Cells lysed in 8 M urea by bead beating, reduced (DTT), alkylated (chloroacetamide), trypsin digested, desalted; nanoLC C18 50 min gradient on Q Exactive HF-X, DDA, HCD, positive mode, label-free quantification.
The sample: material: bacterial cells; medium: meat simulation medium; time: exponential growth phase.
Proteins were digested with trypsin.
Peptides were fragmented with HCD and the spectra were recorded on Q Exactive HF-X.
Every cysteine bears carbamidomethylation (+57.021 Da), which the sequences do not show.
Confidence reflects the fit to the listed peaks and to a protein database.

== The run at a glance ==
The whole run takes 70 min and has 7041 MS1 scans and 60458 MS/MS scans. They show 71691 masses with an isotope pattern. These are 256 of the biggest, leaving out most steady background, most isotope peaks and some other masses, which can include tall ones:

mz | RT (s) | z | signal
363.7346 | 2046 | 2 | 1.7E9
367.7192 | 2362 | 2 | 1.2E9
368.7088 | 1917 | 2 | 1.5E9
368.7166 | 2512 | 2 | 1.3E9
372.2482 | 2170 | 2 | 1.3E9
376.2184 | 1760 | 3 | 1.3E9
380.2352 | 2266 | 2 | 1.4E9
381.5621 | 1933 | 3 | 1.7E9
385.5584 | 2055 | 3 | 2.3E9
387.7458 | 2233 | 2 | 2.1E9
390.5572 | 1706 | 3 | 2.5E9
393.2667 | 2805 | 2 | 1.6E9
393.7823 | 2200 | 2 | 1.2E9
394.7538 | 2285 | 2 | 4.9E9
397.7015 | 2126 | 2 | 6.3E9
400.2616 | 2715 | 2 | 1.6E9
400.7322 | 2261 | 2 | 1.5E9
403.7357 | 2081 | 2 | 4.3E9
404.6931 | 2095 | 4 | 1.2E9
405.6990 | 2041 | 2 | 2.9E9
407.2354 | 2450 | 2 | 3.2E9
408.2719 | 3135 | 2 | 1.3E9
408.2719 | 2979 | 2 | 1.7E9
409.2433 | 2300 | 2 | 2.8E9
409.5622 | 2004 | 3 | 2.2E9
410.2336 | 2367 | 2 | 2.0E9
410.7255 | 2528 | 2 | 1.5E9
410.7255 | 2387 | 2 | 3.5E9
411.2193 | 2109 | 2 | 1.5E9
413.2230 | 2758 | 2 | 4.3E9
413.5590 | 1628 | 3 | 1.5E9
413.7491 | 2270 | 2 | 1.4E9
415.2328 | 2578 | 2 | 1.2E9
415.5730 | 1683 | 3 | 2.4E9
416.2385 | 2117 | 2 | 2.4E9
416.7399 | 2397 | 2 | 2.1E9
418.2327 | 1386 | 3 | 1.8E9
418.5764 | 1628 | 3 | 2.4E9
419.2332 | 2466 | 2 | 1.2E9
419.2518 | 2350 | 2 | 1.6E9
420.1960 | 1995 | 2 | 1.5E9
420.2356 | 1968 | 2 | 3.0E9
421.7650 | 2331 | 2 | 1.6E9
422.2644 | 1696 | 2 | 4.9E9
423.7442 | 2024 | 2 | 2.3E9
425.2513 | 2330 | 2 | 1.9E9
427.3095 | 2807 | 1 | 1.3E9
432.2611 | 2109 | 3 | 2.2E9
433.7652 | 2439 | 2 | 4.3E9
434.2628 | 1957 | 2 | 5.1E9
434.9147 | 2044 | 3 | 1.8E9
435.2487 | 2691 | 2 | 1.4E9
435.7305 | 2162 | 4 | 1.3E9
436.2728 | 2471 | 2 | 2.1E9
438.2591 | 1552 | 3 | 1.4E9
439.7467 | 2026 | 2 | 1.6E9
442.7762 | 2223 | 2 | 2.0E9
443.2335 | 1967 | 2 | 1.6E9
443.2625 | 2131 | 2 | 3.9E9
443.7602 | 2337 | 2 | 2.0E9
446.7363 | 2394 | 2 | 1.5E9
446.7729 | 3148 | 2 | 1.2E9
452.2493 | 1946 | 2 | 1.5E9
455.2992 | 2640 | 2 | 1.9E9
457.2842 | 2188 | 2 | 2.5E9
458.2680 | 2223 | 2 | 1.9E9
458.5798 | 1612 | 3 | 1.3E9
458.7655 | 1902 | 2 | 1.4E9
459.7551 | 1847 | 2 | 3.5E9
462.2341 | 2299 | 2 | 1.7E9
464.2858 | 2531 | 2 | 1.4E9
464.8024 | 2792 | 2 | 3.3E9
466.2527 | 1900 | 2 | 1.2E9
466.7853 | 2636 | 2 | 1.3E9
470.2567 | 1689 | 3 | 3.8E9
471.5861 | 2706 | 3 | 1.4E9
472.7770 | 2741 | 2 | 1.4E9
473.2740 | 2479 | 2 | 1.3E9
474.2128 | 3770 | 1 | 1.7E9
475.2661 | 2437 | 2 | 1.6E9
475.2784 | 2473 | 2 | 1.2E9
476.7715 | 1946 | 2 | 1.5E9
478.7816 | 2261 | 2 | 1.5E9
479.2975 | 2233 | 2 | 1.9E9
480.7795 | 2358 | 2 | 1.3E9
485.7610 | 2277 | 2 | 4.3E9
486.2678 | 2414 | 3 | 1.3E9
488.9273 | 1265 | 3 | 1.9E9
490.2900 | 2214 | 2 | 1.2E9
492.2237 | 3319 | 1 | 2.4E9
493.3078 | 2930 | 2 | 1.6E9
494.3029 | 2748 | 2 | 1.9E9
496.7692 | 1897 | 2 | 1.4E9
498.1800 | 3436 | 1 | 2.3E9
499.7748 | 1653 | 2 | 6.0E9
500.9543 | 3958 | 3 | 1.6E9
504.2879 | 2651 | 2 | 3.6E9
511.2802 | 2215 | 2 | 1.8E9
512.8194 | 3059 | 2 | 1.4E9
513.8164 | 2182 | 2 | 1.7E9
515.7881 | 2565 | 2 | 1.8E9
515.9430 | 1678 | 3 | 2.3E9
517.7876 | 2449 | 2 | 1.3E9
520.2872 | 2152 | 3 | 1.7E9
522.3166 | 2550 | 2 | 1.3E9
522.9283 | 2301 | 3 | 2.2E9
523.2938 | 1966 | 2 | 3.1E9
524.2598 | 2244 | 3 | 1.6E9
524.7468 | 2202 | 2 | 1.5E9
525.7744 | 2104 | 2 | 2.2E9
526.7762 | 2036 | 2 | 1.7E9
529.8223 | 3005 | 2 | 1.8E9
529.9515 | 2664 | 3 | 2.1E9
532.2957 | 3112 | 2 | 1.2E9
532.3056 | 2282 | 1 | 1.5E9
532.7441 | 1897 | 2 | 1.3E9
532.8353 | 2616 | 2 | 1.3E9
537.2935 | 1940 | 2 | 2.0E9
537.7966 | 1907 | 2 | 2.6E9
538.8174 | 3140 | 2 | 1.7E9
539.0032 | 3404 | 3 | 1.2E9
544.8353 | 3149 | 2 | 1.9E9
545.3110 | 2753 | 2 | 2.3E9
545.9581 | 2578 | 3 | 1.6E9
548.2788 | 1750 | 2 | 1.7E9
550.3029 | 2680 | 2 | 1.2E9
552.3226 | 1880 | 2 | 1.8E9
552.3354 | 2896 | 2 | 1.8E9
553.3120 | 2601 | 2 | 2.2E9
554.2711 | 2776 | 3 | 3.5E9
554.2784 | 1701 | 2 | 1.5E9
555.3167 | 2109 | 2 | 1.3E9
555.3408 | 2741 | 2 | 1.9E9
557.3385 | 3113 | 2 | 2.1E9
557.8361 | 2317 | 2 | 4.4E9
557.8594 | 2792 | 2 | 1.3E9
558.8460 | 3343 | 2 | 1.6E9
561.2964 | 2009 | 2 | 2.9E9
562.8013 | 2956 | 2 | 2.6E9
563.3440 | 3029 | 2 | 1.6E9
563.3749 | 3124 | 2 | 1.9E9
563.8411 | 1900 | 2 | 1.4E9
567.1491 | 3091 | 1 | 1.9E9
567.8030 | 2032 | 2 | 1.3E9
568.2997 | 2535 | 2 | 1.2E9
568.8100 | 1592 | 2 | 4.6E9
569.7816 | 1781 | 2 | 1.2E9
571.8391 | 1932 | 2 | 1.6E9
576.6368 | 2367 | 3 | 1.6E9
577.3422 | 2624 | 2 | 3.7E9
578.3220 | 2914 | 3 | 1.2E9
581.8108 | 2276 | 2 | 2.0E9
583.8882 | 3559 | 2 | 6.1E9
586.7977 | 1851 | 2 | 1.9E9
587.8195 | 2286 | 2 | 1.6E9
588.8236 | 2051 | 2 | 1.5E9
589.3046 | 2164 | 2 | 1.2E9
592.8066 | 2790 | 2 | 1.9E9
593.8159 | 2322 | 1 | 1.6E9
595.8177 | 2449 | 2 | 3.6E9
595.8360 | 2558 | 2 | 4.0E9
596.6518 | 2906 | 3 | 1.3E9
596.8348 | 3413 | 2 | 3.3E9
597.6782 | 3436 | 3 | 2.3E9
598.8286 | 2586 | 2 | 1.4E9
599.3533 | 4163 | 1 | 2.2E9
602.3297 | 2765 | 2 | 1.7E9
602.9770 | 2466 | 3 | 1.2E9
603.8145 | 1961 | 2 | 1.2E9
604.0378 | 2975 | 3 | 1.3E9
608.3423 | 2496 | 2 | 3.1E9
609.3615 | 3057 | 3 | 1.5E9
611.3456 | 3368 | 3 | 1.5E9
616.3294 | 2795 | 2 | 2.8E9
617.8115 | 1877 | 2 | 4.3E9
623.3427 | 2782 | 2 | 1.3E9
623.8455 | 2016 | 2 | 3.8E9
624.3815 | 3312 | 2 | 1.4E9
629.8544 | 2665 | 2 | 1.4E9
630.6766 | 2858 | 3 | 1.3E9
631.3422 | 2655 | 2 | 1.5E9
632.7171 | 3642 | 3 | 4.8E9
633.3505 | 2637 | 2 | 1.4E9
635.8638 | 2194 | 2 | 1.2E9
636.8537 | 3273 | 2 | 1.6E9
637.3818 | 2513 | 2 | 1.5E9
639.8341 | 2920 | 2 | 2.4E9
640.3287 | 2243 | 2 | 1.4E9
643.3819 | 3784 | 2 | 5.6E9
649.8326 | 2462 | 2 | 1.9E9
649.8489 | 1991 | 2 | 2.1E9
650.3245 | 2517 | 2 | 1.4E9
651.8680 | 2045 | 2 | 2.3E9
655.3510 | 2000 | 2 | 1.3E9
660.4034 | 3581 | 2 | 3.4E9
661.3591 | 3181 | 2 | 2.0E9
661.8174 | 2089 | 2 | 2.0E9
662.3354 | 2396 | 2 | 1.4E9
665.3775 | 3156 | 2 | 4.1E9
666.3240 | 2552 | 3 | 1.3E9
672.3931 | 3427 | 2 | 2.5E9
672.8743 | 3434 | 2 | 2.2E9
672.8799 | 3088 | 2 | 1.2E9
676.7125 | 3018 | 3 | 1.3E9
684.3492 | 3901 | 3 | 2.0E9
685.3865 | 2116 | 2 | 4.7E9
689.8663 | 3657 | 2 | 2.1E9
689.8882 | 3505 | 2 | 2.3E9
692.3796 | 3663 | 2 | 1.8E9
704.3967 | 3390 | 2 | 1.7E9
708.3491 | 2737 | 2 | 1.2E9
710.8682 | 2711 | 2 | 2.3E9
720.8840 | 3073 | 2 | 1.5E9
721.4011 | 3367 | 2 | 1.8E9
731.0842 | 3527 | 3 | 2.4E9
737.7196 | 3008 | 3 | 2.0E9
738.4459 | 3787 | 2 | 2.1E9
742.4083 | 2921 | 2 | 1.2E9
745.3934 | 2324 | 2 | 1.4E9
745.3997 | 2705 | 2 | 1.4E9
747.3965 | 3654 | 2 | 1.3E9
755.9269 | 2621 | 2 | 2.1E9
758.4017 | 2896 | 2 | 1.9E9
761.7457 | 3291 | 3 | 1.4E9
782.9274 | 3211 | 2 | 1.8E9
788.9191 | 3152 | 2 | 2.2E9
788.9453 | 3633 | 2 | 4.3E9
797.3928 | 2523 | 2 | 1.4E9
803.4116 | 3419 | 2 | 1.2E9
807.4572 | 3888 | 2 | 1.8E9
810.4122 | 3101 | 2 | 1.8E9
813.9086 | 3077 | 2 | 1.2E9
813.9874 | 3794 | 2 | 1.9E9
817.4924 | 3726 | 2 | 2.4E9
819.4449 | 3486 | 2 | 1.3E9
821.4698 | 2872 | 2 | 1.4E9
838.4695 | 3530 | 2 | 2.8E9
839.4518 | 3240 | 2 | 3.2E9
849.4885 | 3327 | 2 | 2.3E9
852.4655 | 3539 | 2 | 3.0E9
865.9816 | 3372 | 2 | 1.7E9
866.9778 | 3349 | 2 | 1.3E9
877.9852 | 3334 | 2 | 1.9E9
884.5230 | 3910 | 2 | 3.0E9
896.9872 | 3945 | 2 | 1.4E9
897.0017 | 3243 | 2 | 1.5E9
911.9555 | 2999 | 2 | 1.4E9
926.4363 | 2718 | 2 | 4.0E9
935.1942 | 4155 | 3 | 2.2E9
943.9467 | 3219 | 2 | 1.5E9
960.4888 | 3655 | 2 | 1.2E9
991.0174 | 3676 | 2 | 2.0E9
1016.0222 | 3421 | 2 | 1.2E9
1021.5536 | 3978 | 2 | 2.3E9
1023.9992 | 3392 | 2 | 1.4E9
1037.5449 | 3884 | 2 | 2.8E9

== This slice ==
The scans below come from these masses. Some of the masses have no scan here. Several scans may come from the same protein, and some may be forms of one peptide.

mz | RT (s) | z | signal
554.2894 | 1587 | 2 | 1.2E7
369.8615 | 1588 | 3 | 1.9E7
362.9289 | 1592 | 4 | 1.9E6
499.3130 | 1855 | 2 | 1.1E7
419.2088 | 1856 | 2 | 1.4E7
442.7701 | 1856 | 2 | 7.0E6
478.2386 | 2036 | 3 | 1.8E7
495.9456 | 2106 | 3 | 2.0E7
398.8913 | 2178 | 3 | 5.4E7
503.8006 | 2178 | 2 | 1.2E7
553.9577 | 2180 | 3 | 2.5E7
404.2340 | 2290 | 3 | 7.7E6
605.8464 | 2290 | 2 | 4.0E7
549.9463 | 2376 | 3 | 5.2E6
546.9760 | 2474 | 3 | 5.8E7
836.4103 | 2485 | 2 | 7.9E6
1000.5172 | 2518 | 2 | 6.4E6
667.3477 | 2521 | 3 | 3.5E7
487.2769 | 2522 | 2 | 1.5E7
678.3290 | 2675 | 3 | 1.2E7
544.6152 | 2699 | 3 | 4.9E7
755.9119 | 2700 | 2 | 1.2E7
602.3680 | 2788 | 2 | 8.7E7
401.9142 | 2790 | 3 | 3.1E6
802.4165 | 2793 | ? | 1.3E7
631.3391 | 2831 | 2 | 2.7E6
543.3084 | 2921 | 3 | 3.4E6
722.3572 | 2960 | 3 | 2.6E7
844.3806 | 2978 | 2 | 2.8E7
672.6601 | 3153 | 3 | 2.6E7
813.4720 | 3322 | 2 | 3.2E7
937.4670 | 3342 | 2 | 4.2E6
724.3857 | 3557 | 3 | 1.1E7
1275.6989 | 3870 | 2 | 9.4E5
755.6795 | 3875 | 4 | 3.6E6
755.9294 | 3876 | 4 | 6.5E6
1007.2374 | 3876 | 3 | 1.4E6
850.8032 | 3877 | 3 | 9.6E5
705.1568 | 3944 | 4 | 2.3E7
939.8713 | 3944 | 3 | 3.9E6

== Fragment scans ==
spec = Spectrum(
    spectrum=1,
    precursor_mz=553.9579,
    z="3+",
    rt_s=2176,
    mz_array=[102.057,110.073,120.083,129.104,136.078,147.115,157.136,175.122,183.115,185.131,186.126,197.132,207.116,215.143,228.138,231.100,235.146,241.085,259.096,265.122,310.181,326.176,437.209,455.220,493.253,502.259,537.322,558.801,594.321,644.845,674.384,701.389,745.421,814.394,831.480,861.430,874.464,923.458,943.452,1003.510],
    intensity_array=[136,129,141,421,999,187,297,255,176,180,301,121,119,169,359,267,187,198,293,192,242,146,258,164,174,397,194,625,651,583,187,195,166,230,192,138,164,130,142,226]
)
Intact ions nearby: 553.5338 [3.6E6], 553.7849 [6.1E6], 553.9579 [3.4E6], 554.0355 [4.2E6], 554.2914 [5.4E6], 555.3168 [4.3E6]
Marked peaks:
  136.078 immonium Y
  594.321 y10++
  558.801 y9++
  644.845 y11++
  502.259 y8++
  157.136 internal-AI-CO
  259.096 b2
  231.100 a2
  175.122 y1
  1003.510 y8
  241.085 b2-H2O
  701.389 y12++
  537.322 y4
  674.384 y5
  185.131 internal-AI
  493.253 y8-H2O++
  215.143 internal-LT
  745.421 y6
  455.220 b4-H2O
  874.464 y7
  102.057 a1
  110.073 immonium H
  197.132 internal-LT-H2O
Interpretation: EELTAIEEAHAYKR
Assignment confidence: near certain, 99%
Protein: DNA-binding protein Spo0J-like (noc, A0A1D2JYU8)

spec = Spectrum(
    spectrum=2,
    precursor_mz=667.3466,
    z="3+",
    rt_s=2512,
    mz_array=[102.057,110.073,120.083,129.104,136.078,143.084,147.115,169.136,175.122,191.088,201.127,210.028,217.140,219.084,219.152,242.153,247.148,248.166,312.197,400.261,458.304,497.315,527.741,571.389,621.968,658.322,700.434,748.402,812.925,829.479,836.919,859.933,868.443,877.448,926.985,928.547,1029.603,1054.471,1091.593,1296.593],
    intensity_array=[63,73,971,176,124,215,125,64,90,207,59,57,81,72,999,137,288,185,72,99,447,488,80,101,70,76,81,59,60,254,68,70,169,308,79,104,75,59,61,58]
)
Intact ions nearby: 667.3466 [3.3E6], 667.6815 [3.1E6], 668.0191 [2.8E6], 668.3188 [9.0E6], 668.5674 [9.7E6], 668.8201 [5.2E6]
Marked peaks:
  219.152 a2
  120.083 immonium F
  458.304 y4
  877.448 y15++
  247.148 b2
  829.479 y7
  248.166 y2
  129.104 y1-H2O
  868.443 y15-H2O++
  147.115 y1
  928.547 y8
  571.389 y5
  700.434 y6
  527.741 b9-H2O++
  926.985 y16++
  1029.603 y9
  110.073 immonium H
  312.197 internal-PIT
  102.057 immonium E
  812.925 y14++
  748.402 y13++
  201.127 internal-TV
  1054.471 b9-H2O
Interpretation: FVEESHNQTVEELPITK
Assignment confidence: near certain, 99%
Protein: DNA-binding protein Spo0J-like (noc, A0A1D2JYU8)

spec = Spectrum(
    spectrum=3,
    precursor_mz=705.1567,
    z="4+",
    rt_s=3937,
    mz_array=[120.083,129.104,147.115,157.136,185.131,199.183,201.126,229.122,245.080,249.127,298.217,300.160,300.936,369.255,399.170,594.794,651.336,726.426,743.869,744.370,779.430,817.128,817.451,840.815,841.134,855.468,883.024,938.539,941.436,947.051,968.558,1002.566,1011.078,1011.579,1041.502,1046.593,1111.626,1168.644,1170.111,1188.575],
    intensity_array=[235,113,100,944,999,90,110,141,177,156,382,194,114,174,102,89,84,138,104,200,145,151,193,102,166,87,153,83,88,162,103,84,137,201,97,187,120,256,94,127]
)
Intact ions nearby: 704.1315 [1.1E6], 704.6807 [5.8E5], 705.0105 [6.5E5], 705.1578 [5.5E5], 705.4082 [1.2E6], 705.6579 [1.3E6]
Marked peaks:
  185.131 b2
  157.136 a2
  298.217 b3
  1168.644 y20++
  1011.579 y17++ iso1
  300.160 internal-ALD
  1046.593 b19++
  245.080 internal-DE
  369.255 b4
  947.051 y16++
  883.024 y15++
  817.128 y21+++
  779.430 y20+++
  229.122 internal-LD
  726.426 y6
  1011.078 y17++
  129.104 y1-H2O
  201.126 internal-TV
  968.558 y8
  147.115 y1
  855.468 y7
  1002.566 y17-NH3++
  938.539 y16-NH3++
Interpretation: ALIALDEAQQAELLKEIIEHELTVK
Assignment confidence: very likely, 90%
Protein: DNA-binding protein Spo0J-like (noc, A0A1D2JYU8)

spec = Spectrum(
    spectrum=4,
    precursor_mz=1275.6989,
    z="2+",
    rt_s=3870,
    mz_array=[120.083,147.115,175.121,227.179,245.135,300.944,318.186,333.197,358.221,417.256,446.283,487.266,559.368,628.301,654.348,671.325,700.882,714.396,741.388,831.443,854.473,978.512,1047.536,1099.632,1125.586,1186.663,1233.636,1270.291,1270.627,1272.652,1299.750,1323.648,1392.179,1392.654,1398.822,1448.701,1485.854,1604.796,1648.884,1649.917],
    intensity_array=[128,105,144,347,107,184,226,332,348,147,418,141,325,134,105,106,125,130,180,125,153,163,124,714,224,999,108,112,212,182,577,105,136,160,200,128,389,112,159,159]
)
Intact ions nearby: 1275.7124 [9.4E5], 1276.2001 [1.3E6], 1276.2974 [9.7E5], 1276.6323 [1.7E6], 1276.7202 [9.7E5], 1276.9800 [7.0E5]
Marked peaks:
  1186.663 y11
  1099.632 y10
  1299.750 y12
  446.283 y3
  1485.854 y14
  358.221 b3
  227.179 b2
  333.197 y2
  559.368 y4
  1398.822 y13
  487.266 internal-LMLE
  714.396 b6
  1047.536 b9-H2O
  1233.636 b11-H2O
  245.135 internal-LM
  147.115 y1
Interpretation: ILMLENSTYSVISPESGAVILWK
Assignment confidence: near certain, 98%
Protein: Acetyl-coenzyme A carboxylase carboxyl transferase subunit alpha (accA, A0A1D2LE85)
Probable co-eluting peptide: GTGMSALAQILHDEGETVQGSDIDKFFFTQNALER, charge 3, m/z 1275.97; its peaks: y1 175.121, y7 831.443, y8 978.512, y9 1125.586, y10 1272.652

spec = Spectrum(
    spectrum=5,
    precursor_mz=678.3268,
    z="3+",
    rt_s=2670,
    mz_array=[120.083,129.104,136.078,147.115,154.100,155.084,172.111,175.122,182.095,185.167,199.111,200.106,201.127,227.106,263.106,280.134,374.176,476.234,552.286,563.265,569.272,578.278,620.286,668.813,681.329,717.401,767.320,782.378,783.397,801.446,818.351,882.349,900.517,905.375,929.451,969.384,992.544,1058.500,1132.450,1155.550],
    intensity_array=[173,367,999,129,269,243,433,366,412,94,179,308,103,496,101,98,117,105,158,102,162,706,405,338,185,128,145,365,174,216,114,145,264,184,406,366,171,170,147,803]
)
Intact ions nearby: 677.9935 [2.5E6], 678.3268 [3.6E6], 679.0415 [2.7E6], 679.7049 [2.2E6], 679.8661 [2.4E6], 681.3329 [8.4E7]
Marked peaks:
  136.078 immonium Y
  620.286 y5
  175.122 y1
  969.384 y8
  900.517 b8
  801.446 b7
  1132.450 y9
  882.349 y7
  767.320 y6
  818.351 y7-CH4SO
  476.234 y3
  201.127 b2
  563.265 y4
Interpretation: LSKLETEVYSDM(ox)GSWDR as its M+1 isotope
Assignment confidence: near certain, 99%
Protein: Acetyl-coenzyme A carboxylase carboxyl transferase subunit alpha (accA, A0A1D2LE85)

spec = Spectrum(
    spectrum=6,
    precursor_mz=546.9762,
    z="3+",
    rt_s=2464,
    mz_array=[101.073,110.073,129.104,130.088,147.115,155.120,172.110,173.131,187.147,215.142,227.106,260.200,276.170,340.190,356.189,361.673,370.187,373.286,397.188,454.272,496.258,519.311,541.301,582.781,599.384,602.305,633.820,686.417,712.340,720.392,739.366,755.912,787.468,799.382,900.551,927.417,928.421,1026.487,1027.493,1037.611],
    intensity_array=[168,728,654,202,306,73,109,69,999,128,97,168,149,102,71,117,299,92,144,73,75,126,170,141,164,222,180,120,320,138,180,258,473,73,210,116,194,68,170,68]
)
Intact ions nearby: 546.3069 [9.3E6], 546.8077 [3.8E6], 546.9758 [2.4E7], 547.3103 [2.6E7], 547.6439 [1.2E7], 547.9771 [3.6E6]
Marked peaks:
  187.147 y3++
  110.073 immonium H
  129.104 y1-H2O
  787.468 y7
  147.115 y1
  370.187 b7++
  755.912 y14++
  602.305 b6
  900.551 y8
  130.088 y1-NH3
  739.366 b7
  633.820 b12++
  541.301 prec-NH3+++
  260.200 y2
  599.384 y5
  720.392 y13++
  215.142 internal-IT
  519.311 y9++
  686.417 y6
  361.673 b7-NH3++
  340.190 internal-PEL
  227.106 internal-PE
  373.286 y3
  1037.611 y9
Interpretation: KAAEAMHITSPELLK
Assignment confidence: near certain, 99%
Protein: Acetyl-coenzyme A carboxylase carboxyl transferase subunit alpha (accA, A0A1D2LE85)

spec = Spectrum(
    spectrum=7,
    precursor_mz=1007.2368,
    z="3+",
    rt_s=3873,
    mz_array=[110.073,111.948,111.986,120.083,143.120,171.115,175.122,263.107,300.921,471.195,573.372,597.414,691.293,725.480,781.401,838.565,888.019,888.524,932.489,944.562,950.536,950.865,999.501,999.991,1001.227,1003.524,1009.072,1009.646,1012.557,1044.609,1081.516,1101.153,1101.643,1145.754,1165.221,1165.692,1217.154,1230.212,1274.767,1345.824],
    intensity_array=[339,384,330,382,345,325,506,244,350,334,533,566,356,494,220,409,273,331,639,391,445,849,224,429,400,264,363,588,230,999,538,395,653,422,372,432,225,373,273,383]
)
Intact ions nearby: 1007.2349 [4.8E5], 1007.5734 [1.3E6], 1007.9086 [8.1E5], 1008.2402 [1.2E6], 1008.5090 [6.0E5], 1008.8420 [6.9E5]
Marked peaks:
  1044.609 y19++
  950.865 y25+++ iso1
  932.489 b8
  597.414 y5
  573.372 y10++
  175.122 y1
  725.480 y6
  950.536 y25+++
  1145.754 y10
  838.565 y7
  1001.227 prec-H2O+++
  1101.153 y20++
  944.562 y17++
  1345.824 y12
  120.083 immonium F
  1165.221 y21++
  1009.072 y18++
  691.293 b6
  143.120 a2
  110.073 immonium H
  888.524 y16++ iso1
  171.115 b2
  888.019 y16++
  1274.767 y11
  1003.524 b9
  263.107 internal-FD
  781.401 b14++
Interpretation: AVFDEEKIAELSQTIAEHGLIQPIIVR
Assignment confidence: near certain, 99%
Protein: DNA-binding protein Spo0J-like (noc, A0A1D2JYU8)

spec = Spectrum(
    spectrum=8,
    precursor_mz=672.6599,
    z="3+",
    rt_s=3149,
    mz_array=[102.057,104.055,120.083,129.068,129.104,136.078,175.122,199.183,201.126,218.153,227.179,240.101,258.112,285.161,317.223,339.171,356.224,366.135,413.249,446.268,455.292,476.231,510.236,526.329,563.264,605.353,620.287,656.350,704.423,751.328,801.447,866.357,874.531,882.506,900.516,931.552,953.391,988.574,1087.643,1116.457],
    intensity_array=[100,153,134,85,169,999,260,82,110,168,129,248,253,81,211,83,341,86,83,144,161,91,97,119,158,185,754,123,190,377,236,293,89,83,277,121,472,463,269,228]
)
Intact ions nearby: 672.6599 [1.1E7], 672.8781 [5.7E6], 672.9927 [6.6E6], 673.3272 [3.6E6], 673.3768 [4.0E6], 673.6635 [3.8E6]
Marked peaks:
  136.078 immonium Y
  620.287 y5
  953.391 y8
  751.328 y6
  866.357 y7
  900.516 b8
  175.122 y1
  801.447 b7
  1116.457 y9
  563.264 y4
  104.055 immonium M
  201.126 b2
  102.057 immonium E
  476.231 y3
  366.135 internal-YSD
  882.506 b8-H2O
Interpretation: LSKLETEVYSDMGSWDR
Assignment confidence: near certain, 99%
Protein: Acetyl-coenzyme A carboxylase carboxyl transferase subunit alpha (accA, A0A1D2LE85)
Probable co-eluting peptide: EQVGGGLVTVMVR, charge 2, m/z 672.88; its peaks: b2 258.112, y5 605.353, y6 704.423, y8 874.531, y9 931.552, y10 988.574, y11 1087.643

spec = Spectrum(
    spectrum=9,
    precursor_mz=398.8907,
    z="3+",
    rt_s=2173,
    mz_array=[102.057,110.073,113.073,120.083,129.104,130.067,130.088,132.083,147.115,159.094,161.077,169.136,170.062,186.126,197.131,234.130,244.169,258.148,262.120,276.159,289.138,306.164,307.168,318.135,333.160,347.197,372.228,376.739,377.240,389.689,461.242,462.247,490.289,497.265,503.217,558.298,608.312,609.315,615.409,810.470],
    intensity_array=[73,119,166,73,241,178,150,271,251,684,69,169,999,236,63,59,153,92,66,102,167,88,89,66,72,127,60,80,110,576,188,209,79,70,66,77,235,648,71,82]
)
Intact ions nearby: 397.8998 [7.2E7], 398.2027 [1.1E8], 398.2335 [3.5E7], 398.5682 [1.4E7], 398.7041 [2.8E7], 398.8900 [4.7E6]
Marked peaks:
  110.073 immonium H
  810.470 y7
  497.265 y4
  161.077 a2
Interpretation: GMPVTVIGHQR
Assignment confidence: toss-up, 60%
Protein: Acetyl-coenzyme A carboxylase carboxyl transferase subunit alpha (accA, A0A1D2LE85), if the peptide is right

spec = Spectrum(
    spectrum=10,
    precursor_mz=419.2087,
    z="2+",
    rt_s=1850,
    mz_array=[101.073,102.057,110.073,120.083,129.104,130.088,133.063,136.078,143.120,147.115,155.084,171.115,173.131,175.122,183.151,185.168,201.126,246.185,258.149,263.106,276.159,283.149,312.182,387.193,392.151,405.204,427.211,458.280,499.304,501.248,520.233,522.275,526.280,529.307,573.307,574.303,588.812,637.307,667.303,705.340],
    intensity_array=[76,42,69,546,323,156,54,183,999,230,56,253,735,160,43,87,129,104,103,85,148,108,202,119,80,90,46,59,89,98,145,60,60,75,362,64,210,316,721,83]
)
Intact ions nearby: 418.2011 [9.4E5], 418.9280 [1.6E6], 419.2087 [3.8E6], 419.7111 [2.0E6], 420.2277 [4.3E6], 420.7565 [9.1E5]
Marked peaks:
  143.120 a2
  667.303 y5
  120.083 immonium F
  129.104 y1-H2O
  171.115 b2
  147.115 y1
  130.088 y1-NH3
  276.159 y2
  520.233 y4
  387.193 y3-H2O
  258.149 y2-H2O
  405.204 y3
  263.106 internal-FD
  392.151 internal-FDE
  102.057 immonium E
Interpretation: AVFDEEK
Assignment confidence: near certain, 99%
Protein: DNA-binding protein Spo0J-like (noc, A0A1D2JYU8)

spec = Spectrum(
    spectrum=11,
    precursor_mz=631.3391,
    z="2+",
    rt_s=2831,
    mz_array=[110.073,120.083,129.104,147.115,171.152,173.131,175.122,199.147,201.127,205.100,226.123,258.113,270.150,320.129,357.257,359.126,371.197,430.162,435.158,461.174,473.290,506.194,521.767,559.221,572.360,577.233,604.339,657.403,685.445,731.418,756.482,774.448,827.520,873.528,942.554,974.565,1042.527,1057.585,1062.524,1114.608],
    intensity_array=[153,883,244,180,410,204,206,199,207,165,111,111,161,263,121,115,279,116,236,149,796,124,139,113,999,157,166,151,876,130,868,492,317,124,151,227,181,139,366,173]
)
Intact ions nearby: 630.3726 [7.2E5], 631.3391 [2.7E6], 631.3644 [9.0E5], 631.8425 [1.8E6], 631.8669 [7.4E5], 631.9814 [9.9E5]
Marked peaks:
  572.360 y6
  120.083 immonium F
  685.445 y7
  756.482 y8
  473.290 y5
  827.520 y9
  371.197 internal-DAAI
  320.129 b3
  435.158 b4
  175.122 y1
  1114.608 y12
  205.100 b2
  577.233 b6
  942.554 y10
  1057.585 y11
  506.194 b5
  359.126 internal-GDDA
  559.221 b6-H2O
  258.113 internal-DAA
Interpretation: FGDDAAIVGGIAR
Assignment confidence: near certain, 99%
Protein: Acetyl-coenzyme A carboxylase carboxyl transferase subunit alpha (accA, A0A1D2LE85)

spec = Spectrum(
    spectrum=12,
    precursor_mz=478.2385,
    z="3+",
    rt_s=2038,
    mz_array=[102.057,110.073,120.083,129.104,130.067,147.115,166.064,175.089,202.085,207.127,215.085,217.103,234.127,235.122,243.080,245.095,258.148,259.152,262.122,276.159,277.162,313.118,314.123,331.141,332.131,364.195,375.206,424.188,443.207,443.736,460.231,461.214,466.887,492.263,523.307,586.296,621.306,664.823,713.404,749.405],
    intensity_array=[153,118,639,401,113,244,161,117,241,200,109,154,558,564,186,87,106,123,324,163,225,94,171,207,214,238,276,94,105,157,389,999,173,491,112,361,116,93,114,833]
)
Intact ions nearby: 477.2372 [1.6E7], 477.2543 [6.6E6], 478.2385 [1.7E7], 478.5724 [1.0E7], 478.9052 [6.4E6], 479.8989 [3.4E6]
Marked peaks:
  749.405 y6
  120.083 immonium F
  235.122 internal-PH
  234.127 a2
  492.263 y8++
  129.104 y1-H2O
  586.296 y10++
  262.122 b2
  375.206 y6++
  147.115 y1
  207.127 internal-PH-CO
  443.736 y7++
  102.057 immonium E
  110.073 immonium H
  523.307 y4
  245.095 b2-NH3
Interpretation: NFGMPHPEGYRK
Assignment confidence: near certain, 99%
Protein: Acetyl-coenzyme A carboxylase carboxyl transferase subunit alpha (accA, A0A1D2LE85)

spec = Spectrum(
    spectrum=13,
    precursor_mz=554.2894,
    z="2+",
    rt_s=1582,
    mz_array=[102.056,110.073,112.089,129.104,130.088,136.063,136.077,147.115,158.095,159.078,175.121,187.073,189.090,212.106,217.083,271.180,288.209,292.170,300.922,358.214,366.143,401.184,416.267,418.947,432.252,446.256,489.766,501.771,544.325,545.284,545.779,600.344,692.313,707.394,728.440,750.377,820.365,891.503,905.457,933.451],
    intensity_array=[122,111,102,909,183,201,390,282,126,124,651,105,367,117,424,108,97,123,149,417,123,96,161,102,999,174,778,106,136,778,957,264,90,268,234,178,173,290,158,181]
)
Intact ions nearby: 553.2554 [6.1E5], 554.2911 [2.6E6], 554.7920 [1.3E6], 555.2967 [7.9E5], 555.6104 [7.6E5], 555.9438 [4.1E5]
Marked peaks:
  432.252 y6++
  545.779 prec-NH3++
  489.766 y7++
  545.284 prec-H2O++
  175.121 y1
  217.083 a2
  136.077 immonium Y
  707.394 y5
  933.451 b7
  820.365 b6
  416.267 y3
  905.457 a7
  544.325 y4
  158.095 y1-NH3
  102.056 a1
  271.180 y2-NH3
  112.089 immonium R-NH3
  288.209 y2
  401.184 b3
  692.313 b5
Interpretation: EDRYQQLR
Assignment confidence: near certain, 99%
Protein: Acetyl-coenzyme A carboxylase carboxyl transferase subunit alpha (accA, A0A1D2LE85)
Probable co-eluting peptide: SEYKELPNK, charge 2, m/z 554.30; its peaks: y1 147.115, y3 358.214, y5 600.344, y6 728.440, b6 750.377, y7 891.503

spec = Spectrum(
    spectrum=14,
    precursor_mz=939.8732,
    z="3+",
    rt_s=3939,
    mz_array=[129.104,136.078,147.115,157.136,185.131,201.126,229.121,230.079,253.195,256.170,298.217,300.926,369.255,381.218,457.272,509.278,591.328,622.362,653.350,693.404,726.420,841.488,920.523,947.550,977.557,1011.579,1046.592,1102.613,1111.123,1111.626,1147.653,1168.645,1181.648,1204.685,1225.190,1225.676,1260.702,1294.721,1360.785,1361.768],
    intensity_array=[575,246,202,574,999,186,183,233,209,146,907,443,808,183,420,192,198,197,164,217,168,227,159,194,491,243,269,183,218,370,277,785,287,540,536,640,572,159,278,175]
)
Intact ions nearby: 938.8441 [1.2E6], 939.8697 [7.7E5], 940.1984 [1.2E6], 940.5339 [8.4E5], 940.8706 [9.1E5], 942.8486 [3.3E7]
Same neutral mass as scan 3, in a different charge state and at about the same time. The peaks in common include that scan's b2, b3, b4, b19++, y1, y6 and y20++.
Marked peaks:
  185.131 b2
  298.217 b3
  369.255 b4
  1168.645 y20++
  129.104 y1-H2O
  157.136 a2
  1260.702 y22++
  1225.190 y21++
  1111.626 y19++ iso1
  1046.592 b19++
  1111.123 y19++
  147.115 y1
  1102.613 y19-NH3++
  726.420 y6
Interpretation: ALIALDEAQQAELLKEIIEHELTVK
Assignment confidence: very likely, 90%
Protein: DNA-binding protein Spo0J-like (noc, A0A1D2JYU8)
Probable co-eluting peptide: VSDVKPGQWLAIYGVGGLGNLALQYAK, charge 3, m/z 939.86; its peaks: y3 381.218, y4 509.278, y5 622.362, y6 693.404, y9 977.557, b11 1181.648, y12 1204.685, y14 1360.785

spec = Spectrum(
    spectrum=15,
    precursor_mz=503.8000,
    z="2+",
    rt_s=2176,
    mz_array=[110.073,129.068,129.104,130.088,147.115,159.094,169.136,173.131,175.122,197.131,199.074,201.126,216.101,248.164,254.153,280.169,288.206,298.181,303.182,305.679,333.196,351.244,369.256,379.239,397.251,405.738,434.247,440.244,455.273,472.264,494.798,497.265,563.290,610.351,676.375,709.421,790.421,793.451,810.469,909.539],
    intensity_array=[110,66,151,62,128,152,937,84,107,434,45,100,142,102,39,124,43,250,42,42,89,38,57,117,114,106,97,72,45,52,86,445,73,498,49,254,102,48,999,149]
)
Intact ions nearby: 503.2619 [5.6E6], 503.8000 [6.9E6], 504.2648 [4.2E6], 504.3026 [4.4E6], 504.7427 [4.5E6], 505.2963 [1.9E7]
Marked peaks:
  810.469 y7
  169.136 a2
  610.351 y5
  497.265 y4
  197.131 b2
  709.421 y6
  298.181 b3
  909.539 y8
  280.169 b3-H2O
  379.239 b4-H2O
  397.251 b4
  110.073 immonium H
  175.122 y1
  405.738 y7++
  201.126 internal-VT
  494.798 prec-H2O++
  173.131 internal-VT-CO
  440.244 y3
  369.256 a4
  455.273 y8++
  303.182 y2
  305.679 y5++
Interpretation: PVTVIGHQR
Assignment confidence: near certain, 99%
Protein: Acetyl-coenzyme A carboxylase carboxyl transferase subunit alpha (accA, A0A1D2LE85)

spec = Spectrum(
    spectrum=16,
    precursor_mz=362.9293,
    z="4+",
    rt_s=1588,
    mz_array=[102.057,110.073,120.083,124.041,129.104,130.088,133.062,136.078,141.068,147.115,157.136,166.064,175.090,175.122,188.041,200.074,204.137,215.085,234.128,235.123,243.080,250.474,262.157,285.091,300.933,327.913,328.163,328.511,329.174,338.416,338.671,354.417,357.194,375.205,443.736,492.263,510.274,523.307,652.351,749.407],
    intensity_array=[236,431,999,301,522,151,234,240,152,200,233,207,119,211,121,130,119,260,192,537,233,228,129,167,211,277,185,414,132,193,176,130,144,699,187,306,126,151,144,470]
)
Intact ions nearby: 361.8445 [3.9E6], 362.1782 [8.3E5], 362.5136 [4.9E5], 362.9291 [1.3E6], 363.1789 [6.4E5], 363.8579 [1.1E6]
Compared with scan 12, the neutral mass is about 15.99 Da heavier. The peaks in common include that scan's y1, y4, y6, y6++, y7++ and y8++.
Marked peaks:
  120.083 immonium F
  375.205 y6++
  235.123 internal-PH
  129.104 y1-H2O
  749.407 y6
  110.073 immonium H
  328.511 y8+++
  492.263 y8++
  136.078 immonium Y
  102.057 immonium E
  250.474 y6+++
  147.115 y1
  234.128 a2
  443.736 y7++
  523.307 y4
  130.088 y1-NH3
  652.351 y5
  262.157 y4++
Interpretation: NFGM(ox)PHPEGYRK
Assignment confidence: near certain, 99%
Protein: Acetyl-coenzyme A carboxylase carboxyl transferase subunit alpha (accA, A0A1D2LE85)

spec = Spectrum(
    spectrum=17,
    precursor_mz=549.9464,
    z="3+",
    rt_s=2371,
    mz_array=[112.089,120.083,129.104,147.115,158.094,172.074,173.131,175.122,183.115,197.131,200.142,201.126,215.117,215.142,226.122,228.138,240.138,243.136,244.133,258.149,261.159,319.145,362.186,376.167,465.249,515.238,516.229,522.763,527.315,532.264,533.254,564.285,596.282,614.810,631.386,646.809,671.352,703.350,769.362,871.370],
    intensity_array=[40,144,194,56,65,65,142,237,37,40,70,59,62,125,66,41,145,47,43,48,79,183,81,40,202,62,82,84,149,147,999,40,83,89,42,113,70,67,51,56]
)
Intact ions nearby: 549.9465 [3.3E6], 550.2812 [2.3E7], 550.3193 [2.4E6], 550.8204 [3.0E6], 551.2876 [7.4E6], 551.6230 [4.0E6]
Marked peaks:
  175.122 y1
  465.249 y8++
  215.142 a2
  646.809 y11++
  614.810 y11-CH4SO++
  522.763 y9++
  596.282 y10++
  671.352 y5-NH3
  703.350 y12++
  158.094 y1-NH3
  243.136 b2
  564.285 y10-CH4SO++
  112.089 immonium R-NH3
Interpretation: ELLTM(ox)DGPSLREDR
Assignment confidence: very likely, 90%
Protein: Acetyl-coenzyme A carboxylase carboxyl transferase subunit alpha (accA, A0A1D2LE85)

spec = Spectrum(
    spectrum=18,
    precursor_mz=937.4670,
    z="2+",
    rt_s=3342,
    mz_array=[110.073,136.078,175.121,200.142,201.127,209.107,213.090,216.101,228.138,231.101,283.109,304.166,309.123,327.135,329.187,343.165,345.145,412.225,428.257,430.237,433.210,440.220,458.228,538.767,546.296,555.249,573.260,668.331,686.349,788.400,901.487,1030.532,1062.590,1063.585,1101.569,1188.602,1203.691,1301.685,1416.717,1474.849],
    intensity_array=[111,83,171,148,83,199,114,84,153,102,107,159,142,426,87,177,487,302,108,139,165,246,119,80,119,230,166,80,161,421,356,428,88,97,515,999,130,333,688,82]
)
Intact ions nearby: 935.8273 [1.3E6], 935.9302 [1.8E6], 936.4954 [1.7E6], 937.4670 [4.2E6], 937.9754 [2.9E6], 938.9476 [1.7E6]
Marked peaks:
  1188.602 y10
  1416.717 y12
  1101.569 y9
  345.145 b3
  1030.532 y8
  327.135 b3-H2O
  788.400 y6
  901.487 y7
  1301.685 y11
  440.220 b4-H2O
  555.249 b5-H2O
  343.165 internal-NID
  175.121 y1
  573.260 b5
  433.210 y3
  686.349 b6
  304.166 y2
  228.138 internal-NI
  200.142 internal-NI-CO
  430.237 a4
  458.228 b4
  546.296 y4
  213.090 b2-H2O
  231.101 b2
  329.187 internal-TNI
  216.101 internal-TN
  201.127 internal-LS
  668.331 b6-H2O
Interpretation: ETNIDLSAEINQLEER
Assignment confidence: very likely, 90%
Protein: Acetyl-coenzyme A carboxylase carboxyl transferase subunit alpha (accA, A0A1D2LE85)

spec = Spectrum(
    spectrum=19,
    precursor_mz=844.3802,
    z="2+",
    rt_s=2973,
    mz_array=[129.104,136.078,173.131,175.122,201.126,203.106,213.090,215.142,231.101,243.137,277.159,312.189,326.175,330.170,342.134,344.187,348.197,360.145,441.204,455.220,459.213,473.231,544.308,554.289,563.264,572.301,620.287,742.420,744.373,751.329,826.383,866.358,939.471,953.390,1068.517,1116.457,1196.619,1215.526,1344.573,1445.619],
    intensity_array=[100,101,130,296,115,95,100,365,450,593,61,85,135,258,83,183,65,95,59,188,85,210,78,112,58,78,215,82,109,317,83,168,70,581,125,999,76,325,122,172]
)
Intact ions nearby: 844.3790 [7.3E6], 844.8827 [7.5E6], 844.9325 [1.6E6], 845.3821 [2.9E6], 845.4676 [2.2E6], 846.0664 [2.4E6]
Against scan 8, this peptide measures about 328.21 Da lighter. Shared peaks include scan 8's y1, y4, y5, y6, y7, y8 and y9. Moved by the same mass: that scan's b7 to 473.231 (b4 here), b8 to 572.301 (b5 here).
Marked peaks:
  1116.457 y9
  243.137 b2
  953.390 y8
  231.101 internal-ET
  215.142 a2
  1215.526 y10
  751.329 y6
  175.122 y1
  330.170 internal-TEV
  620.287 y5
  473.231 b4
  455.220 b4-H2O
  344.187 b3
  1445.619 y12
  866.358 y7
  326.175 b3-H2O
  1344.573 y11
  554.289 b5-H2O
  136.078 immonium Y
  213.090 internal-ET-H2O
  203.106 internal-ET-CO
  360.145 internal-ETE
  459.213 internal-ETEV
  342.134 internal-ETE-H2O
  572.301 b5
  544.308 a5
  563.264 y4
Interpretation: LETEVYSDMGSWDR
Assignment confidence: near certain, 99%
Protein: Acetyl-coenzyme A carboxylase carboxyl transferase subunit alpha (accA, A0A1D2LE85)

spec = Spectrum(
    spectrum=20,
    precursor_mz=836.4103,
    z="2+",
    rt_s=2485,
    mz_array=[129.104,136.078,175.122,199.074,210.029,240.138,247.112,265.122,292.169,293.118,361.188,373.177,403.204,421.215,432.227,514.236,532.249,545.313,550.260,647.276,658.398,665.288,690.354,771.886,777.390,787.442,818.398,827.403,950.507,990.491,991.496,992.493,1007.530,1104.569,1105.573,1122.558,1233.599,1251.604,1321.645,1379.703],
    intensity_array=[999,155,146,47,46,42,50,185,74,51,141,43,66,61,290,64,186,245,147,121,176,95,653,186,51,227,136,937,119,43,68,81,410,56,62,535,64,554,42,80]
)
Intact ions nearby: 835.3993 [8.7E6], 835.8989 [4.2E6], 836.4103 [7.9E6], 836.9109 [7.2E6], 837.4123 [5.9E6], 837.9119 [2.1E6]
Marked peaks:
  827.403 prec-H2O++
  690.354 y12++
  1251.604 y11
  1122.558 y10
  1007.530 y9
  432.227 y4
  545.313 y5
  787.442 y7
  771.886 y13++
  532.249 b4-H2O
  265.122 a2
  658.398 y6
  136.078 immonium Y
  550.260 b4
  175.122 y1
  361.188 y3
  647.276 b5-H2O
  950.507 y8
  665.288 b5
  1379.703 y12
  292.169 internal-YK
  403.204 b3-H2O
  1233.599 y11-H2O
  421.215 b3
  293.118 b2
  373.177 internal-KED
Interpretation: EYKEDGYEIIAGER
Assignment confidence: near certain, 99%
Protein: DNA-binding protein Spo0J-like (noc, A0A1D2JYU8)

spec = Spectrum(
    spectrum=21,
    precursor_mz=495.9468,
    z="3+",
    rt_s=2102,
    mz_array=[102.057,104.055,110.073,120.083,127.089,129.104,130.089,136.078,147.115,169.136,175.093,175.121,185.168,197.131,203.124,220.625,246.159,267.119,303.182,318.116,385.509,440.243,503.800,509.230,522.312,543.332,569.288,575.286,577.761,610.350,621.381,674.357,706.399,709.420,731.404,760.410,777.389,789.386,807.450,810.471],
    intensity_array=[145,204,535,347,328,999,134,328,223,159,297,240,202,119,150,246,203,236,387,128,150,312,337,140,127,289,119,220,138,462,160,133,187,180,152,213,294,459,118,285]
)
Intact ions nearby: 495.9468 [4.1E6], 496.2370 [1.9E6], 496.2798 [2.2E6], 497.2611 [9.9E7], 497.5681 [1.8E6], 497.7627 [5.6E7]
Against scan 15, the neutral mass is about 479.23 Da heavier. The peaks in common include that scan's y1, y2, y3, y5, y6 and y7.
Marked peaks:
  110.073 immonium H
  610.350 y5
  303.182 y2
  503.800 y9++
  136.078 immonium Y
  440.243 y3
  810.471 y7
  220.625 y3++
  175.121 y1
  104.055 immonium M
  709.420 y6
Interpretation: YKGMPVTVIGHQR
Assignment confidence: near certain, 98%
Protein: Acetyl-coenzyme A carboxylase carboxyl transferase subunit alpha (accA, A0A1D2LE85)
Probable co-eluting peptide: AMDVDVDAR, charge 2, m/z 496.24; its peaks: y2 246.159, b3 318.116, y5 575.286, y6 674.357, y7 789.386

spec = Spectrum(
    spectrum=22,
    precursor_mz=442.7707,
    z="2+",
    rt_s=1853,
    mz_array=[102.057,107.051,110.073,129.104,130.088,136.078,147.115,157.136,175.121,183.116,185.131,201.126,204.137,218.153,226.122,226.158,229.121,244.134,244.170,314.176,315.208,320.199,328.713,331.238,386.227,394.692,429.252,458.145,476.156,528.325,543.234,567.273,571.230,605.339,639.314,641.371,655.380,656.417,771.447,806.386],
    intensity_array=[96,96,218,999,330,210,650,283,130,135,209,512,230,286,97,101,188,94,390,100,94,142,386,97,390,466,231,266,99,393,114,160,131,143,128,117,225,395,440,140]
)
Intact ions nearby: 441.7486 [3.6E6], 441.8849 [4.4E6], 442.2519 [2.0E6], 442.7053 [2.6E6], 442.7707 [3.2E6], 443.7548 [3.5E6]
Marked peaks:
  129.104 y1-H2O
  147.115 y1
  201.126 a2
  771.447 y7
  656.417 y6
  528.325 y5
  244.170 y2
  386.227 y7++
  328.713 y6++
  130.088 y1-NH3
  429.252 y4
  229.121 b2
  320.199 y6-NH3++
  641.371 b6
  226.158 y2-H2O
  315.208 y3
  244.134 internal-DK
Interpretation: LDKVNAPK
Assignment confidence: near certain, 99%
Protein: DNA-binding protein Spo0J-like (noc, A0A1D2JYU8)

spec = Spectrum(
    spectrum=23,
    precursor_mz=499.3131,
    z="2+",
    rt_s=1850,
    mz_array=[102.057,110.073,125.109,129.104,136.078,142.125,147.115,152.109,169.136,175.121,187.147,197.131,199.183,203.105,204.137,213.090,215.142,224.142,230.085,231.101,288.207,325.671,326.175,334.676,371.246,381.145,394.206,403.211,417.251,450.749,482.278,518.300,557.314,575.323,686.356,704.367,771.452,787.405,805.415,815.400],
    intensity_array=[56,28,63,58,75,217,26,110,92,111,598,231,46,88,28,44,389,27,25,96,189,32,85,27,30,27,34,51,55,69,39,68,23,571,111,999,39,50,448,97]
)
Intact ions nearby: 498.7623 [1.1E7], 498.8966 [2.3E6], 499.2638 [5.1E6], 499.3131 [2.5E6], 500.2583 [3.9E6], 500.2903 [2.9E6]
Marked peaks:
  417.251 b8-H2O++
  199.183 a2
  147.115 y1
Interpretation: LLDKVNAPK
Assignment confidence: toss-up, 60%
Protein: DNA-binding protein Spo0J-like (noc, A0A1D2JYU8), if the peptide is right

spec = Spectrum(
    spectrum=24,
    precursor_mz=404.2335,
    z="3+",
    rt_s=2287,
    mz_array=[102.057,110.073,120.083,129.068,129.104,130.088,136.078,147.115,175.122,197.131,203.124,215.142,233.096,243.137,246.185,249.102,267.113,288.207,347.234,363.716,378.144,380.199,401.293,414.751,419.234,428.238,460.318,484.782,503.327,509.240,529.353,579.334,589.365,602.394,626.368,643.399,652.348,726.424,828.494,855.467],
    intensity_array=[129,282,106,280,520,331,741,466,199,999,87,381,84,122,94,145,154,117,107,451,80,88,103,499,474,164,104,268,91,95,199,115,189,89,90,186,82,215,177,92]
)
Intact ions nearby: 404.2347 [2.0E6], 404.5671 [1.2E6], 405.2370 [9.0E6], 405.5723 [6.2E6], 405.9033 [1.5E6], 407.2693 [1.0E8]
Compared with scan 3, the neutral mass is about 1606.92 Da lighter. Recurring here: scan 3's y1, y6 and y7.
Marked peaks:
  129.104 y1-H2O
  419.234 y7-H2O++
  147.115 y1
  363.716 y6++
  215.142 a2
  130.088 y1-NH3
  110.073 immonium H
  484.782 y8++
  726.424 y6
  589.365 y5
  428.238 y7++
  267.113 internal-EH
  249.102 internal-EH-H2O
  102.057 a1
  243.137 b2
  347.234 y3
  460.318 y4
  509.240 internal-IEHE
  246.185 y2
  855.467 y7
  380.199 internal-IEH
Interpretation: EIIEHELTVK
Assignment confidence: near certain, 99%
Protein: DNA-binding protein Spo0J-like (noc, A0A1D2JYU8)

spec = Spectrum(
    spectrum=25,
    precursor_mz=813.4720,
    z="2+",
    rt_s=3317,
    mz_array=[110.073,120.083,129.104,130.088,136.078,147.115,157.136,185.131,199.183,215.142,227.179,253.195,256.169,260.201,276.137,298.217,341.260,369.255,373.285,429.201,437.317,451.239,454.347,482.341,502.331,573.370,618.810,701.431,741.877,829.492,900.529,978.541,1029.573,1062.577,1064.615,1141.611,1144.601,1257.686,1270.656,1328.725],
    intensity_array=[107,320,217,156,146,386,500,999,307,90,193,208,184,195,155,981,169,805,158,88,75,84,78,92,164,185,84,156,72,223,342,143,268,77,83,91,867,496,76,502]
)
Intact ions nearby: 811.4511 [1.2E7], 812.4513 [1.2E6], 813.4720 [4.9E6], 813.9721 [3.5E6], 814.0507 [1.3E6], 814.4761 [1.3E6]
Against scan 3, this peptide measures about 1191.67 Da lighter. The peaks in common include that scan's b2, b3, b4 and y1.
Marked peaks:
  185.131 b2
  298.217 b3
  1144.601 y10
  369.255 b4
  1328.725 y12
  157.136 a2
  1257.686 y11
  147.115 y1
  900.529 y8
  199.183 internal-LI-CO
  1029.573 y9
  829.492 y7
  129.104 y1-H2O
  260.201 y2
  227.179 internal-LI
  573.370 y5
  341.260 a4
  502.331 y4
  373.285 y3
  701.431 y6
  130.088 y1-NH3
  482.341 b5
  454.347 a5
Interpretation: ALIALDEAQQAELLK
Assignment confidence: near certain, 99%
Protein: DNA-binding protein Spo0J-like (noc, A0A1D2JYU8)

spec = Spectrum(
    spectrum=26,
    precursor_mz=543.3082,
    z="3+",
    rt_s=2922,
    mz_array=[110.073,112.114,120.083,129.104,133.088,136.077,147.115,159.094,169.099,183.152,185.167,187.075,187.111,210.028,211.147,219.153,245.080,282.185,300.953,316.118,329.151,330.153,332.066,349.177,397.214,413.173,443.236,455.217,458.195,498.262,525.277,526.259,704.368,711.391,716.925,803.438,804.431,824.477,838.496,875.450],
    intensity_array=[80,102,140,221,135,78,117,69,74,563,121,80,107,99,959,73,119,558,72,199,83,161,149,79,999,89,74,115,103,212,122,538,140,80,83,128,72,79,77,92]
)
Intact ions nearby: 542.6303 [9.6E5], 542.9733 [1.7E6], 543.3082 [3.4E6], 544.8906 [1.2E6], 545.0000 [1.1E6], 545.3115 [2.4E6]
Marked peaks:
  129.104 y1-H2O
  704.368 y6
  803.438 y7
  147.115 y1
  711.391 b6
  349.177 y3
  824.477 b7
  159.094 immonium W
Interpretation: WEKVPAIVNQLSDK as its M+1 isotope
Assignment confidence: very likely, 85%
Protein: DNA-binding protein Spo0J-like (noc, A0A1D2JYU8)

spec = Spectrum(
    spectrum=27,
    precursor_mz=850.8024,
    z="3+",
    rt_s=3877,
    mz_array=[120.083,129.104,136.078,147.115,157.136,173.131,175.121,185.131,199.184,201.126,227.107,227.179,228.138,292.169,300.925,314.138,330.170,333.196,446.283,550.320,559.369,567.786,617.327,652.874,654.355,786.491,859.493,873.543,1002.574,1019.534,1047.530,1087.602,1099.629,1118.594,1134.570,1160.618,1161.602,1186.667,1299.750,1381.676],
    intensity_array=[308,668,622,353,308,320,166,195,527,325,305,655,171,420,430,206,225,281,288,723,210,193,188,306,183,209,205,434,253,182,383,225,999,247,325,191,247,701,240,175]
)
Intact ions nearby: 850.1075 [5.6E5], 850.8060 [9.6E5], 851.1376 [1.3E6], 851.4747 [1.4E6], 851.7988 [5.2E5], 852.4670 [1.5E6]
Same neutral mass as scan 4, in a different charge state and at about the same time. Shared peaks include that scan's b2, y1, y2, y3, y4, y10, y11 and y12.
Marked peaks:
  1099.629 y10
  550.320 y10++
  1186.667 y11
  129.104 y1-H2O
  227.179 b2
  136.078 immonium Y
  199.184 a2
  1047.530 b9-H2O
  147.115 y1
  201.126 internal-IS
  1134.570 b10-H2O
  173.131 internal-IS-CO
  227.107 internal-PE
  446.283 y3
  333.196 y2
  1002.574 y9
  1299.750 y12
  559.369 y4
  314.138 internal-SPE
  228.138 internal-GAV
Interpretation: ILMLENSTYSVISPESGAVILWK
Assignment confidence: very likely, 90%
Protein: Acetyl-coenzyme A carboxylase carboxyl transferase subunit alpha (accA, A0A1D2LE85)

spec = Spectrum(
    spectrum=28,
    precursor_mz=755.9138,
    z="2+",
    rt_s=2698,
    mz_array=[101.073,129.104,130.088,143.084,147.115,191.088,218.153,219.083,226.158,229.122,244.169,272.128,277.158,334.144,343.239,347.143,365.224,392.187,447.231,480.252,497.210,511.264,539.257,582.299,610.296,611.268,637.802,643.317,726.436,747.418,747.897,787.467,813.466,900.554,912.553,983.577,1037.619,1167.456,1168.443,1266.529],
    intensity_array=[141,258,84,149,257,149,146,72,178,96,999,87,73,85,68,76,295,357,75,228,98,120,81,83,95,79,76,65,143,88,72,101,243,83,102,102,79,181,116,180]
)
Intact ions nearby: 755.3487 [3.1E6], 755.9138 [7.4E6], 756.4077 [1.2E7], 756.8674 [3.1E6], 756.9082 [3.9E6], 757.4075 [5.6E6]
Compared with scan 6, this peptide measures about 128.09 Da lighter. Shared peaks include scan 6's y1, y7, y8 and y9. Moved by the same mass: scan 6's b7 to 611.268 (b6 here).
Marked peaks:
  129.104 y1-H2O
  147.115 y1
  143.084 b2
  787.467 y7
  272.128 b3
  130.088 y1-NH3
  900.554 y8
  611.268 b6
  1037.619 y9
Interpretation: AAEAMHITSPELLK
Assignment confidence: very likely, 90%
Protein: Acetyl-coenzyme A carboxylase carboxyl transferase subunit alpha (accA, A0A1D2LE85)

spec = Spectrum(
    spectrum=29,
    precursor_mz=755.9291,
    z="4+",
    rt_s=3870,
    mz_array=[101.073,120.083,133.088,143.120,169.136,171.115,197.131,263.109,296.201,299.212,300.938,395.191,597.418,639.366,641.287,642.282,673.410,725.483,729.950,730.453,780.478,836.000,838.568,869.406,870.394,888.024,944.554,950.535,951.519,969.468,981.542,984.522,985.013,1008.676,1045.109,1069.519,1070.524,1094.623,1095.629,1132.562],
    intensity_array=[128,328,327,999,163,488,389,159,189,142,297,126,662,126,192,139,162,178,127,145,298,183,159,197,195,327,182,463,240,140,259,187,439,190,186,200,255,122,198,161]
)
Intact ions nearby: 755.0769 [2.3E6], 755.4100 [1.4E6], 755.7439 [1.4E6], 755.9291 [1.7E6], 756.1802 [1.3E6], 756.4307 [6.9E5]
Marked peaks:
  143.120 a2
  597.418 y5
  171.115 b2
  950.535 y25+++
  120.083 immonium F
  888.024 y16++
  780.478 y14++
  1008.676 y9
  836.000 y15-NH3++
  725.483 y6
  673.410 y12++
  1132.562 b10
  838.568 y7
  730.453 y13++ iso1
  299.212 y5++
  101.073 immonium Q
  729.950 y13++
Interpretation: AVFDEEKIAELSQTIAEHGLIQPIIVR as its M+1 isotope
Assignment confidence: very likely, 90%
Protein: DNA-binding protein Spo0J-like (noc, A0A1D2JYU8)

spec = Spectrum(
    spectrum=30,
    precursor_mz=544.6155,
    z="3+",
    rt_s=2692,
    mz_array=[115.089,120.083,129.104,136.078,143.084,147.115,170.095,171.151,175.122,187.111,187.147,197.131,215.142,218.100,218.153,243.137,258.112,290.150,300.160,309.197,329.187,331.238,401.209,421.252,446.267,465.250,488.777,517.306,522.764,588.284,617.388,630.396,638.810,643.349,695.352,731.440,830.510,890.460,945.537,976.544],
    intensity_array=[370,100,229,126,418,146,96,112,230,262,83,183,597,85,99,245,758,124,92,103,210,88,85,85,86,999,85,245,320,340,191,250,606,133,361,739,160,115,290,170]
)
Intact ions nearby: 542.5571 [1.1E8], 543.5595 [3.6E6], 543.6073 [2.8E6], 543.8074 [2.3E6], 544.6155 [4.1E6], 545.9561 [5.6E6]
Relative to scan 17, the neutral mass is about 15.99 Da lighter. The peaks in common include that scan's b2, y1, y8++ and y9++. Moved by the same mass, divided by the ion's charge: that scan's y10++ to 588.284, y11++ to 638.810, y12++ to 695.352.
Marked peaks:
  465.250 y8++
  638.810 y11++
  215.142 a2
  695.352 y12++
  588.284 y10++
  522.764 y9++
  243.137 b2
  175.122 y1
  290.150 y2
Interpretation: ELLTMDGPSLREDR
Assignment confidence: near certain, 99%
Protein: Acetyl-coenzyme A carboxylase carboxyl transferase subunit alpha (accA, A0A1D2LE85)
Probable co-eluting peptide: AADVTIADIAK, charge 2, m/z 544.31; its peaks: b2 143.084, y1 147.115, y2 218.153, b3 258.112, y3 331.238, y4 446.267, y5 517.306, y7 731.440, y8 830.510, y9 945.537

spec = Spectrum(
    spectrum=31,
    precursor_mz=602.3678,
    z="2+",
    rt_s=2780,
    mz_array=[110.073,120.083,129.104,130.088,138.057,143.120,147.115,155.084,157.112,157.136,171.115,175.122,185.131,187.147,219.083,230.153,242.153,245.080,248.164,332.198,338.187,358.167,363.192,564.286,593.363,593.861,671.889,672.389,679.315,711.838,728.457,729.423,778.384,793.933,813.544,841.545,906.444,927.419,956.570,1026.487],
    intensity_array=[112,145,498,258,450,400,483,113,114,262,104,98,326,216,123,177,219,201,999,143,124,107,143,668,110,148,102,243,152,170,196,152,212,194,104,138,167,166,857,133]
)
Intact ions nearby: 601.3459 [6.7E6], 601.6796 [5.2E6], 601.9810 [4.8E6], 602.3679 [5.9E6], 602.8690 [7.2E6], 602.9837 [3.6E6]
Marked peaks:
  248.164 y2
  956.570 b8
  129.104 y1-H2O
  147.115 y1
  130.088 y1-NH3
  728.457 b6
  230.153 y2-H2O
  593.861 prec-H2O++ iso1
  120.083 immonium F
  363.192 y3
  841.545 b7
  593.363 prec-H2O++
  813.544 a7
Interpretation: RPIITFIDTK
Assignment confidence: very likely, 90%
Protein: Acetyl-coenzyme A carboxylase carboxyl transferase subunit alpha (accA, A0A1D2LE85)

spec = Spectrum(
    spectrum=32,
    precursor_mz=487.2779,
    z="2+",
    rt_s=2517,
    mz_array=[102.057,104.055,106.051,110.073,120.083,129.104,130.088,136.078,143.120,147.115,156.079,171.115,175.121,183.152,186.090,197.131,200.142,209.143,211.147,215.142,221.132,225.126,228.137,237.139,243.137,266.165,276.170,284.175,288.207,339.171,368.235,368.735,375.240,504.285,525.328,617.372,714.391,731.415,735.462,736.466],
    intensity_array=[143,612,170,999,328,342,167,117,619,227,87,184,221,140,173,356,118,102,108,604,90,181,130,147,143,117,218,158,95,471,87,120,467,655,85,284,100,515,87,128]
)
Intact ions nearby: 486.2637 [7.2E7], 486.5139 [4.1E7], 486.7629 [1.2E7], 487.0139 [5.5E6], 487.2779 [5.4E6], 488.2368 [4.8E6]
Marked peaks:
  504.285 y4
  215.142 a2
  731.415 y6
  339.171 b3-H2O
  375.240 y3
  617.372 y5
  175.121 y1
  276.170 y2
  225.126 b2-H2O
  102.057 a1
  243.137 b2
  714.391 y6-NH3
Interpretation: ELNLEVTR
Assignment confidence: near certain, 99%
Protein: Inositol monophosphatase (CNY62_02310, A0A1D2K4R8)

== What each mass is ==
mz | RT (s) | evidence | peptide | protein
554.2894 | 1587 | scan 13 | EDRYQQLR | accA
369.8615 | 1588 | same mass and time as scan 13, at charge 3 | EDRYQQLR | accA
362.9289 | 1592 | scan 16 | NFGM(ox)PHPEGYRK | accA
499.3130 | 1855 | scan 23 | LLDKVNAPK (uncertain) | noc, if the peptide is right
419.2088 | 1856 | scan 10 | AVFDEEK | noc
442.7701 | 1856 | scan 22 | LDKVNAPK | noc
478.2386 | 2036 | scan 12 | NFGMPHPEGYRK | accA
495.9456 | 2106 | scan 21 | YKGMPVTVIGHQR | accA
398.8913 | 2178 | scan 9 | GMPVTVIGHQR (uncertain) | accA, if the peptide is right
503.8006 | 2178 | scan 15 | PVTVIGHQR | accA
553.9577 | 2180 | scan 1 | EELTAIEEAHAYKR | noc
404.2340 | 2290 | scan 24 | EIIEHELTVK | noc
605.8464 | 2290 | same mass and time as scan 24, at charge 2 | EIIEHELTVK | noc
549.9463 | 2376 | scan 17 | ELLTM(ox)DGPSLREDR | accA
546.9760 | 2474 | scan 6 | KAAEAMHITSPELLK | accA
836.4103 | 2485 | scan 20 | EYKEDGYEIIAGER | noc
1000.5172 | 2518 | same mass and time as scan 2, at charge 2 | FVEESHNQTVEELPITK | noc
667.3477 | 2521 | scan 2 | FVEESHNQTVEELPITK | noc
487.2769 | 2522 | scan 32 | ELNLEVTR | Inositol monophosphatase (A0A1D2K4R8)
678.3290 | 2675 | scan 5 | LSKLETEVYSDM(ox)GSWDR as its M+1 isotope | accA
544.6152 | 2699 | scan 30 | ELLTMDGPSLREDR | accA
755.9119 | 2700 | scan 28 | AAEAMHITSPELLK | accA
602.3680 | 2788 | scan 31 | RPIITFIDTK | accA
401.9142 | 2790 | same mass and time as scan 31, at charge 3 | RPIITFIDTK | accA
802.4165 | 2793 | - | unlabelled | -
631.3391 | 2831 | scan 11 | FGDDAAIVGGIAR | accA
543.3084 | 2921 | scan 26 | WEKVPAIVNQLSDK as its M+1 isotope | noc
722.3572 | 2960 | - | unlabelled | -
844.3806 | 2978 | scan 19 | LETEVYSDMGSWDR | accA
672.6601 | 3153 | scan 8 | LSKLETEVYSDMGSWDR | accA
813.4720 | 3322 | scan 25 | ALIALDEAQQAELLK | noc
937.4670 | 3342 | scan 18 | ETNIDLSAEINQLEER | accA
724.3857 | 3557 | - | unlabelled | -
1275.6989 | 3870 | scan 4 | ILMLENSTYSVISPESGAVILWK | accA
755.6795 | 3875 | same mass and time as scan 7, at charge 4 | AVFDEEKIAELSQTIAEHGLIQPIIVR | noc
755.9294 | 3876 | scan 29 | AVFDEEKIAELSQTIAEHGLIQPIIVR as its M+1 isotope | noc
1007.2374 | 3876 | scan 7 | AVFDEEKIAELSQTIAEHGLIQPIIVR | noc
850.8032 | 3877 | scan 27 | ILMLENSTYSVISPESGAVILWK | accA
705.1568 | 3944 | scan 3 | ALIALDEAQQAELLKEIIEHELTVK | noc
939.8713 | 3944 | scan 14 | ALIALDEAQQAELLKEIIEHELTVK | noc

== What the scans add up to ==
- Scans 1, 2, 3, 7, 10, 14, 20, 22, 24, 25, 26 and 29: 10 peptides of DNA-binding protein Spo0J-like (noc, A0A1D2JYU8). These scans cover residues 22-38, 48-88, 98-111, 125-138, 190-214 and 224-231 of its 282 residues. Scan 23 may belong here too.
- Scans 4, 5, 6, 8, 11, 12, 13, 15, 16, 17, 18, 19, 21, 27, 28, 30 and 31: 13 peptides of Acetyl-coenzyme A carboxylase carboxyl transferase subunit alpha (accA, A0A1D2LE85). These scans cover residues 27-59, 91-116, 127-138, 151-160, 213-235, 242-256 and 292-310 of its 318 residues. Scan 9 may belong here too.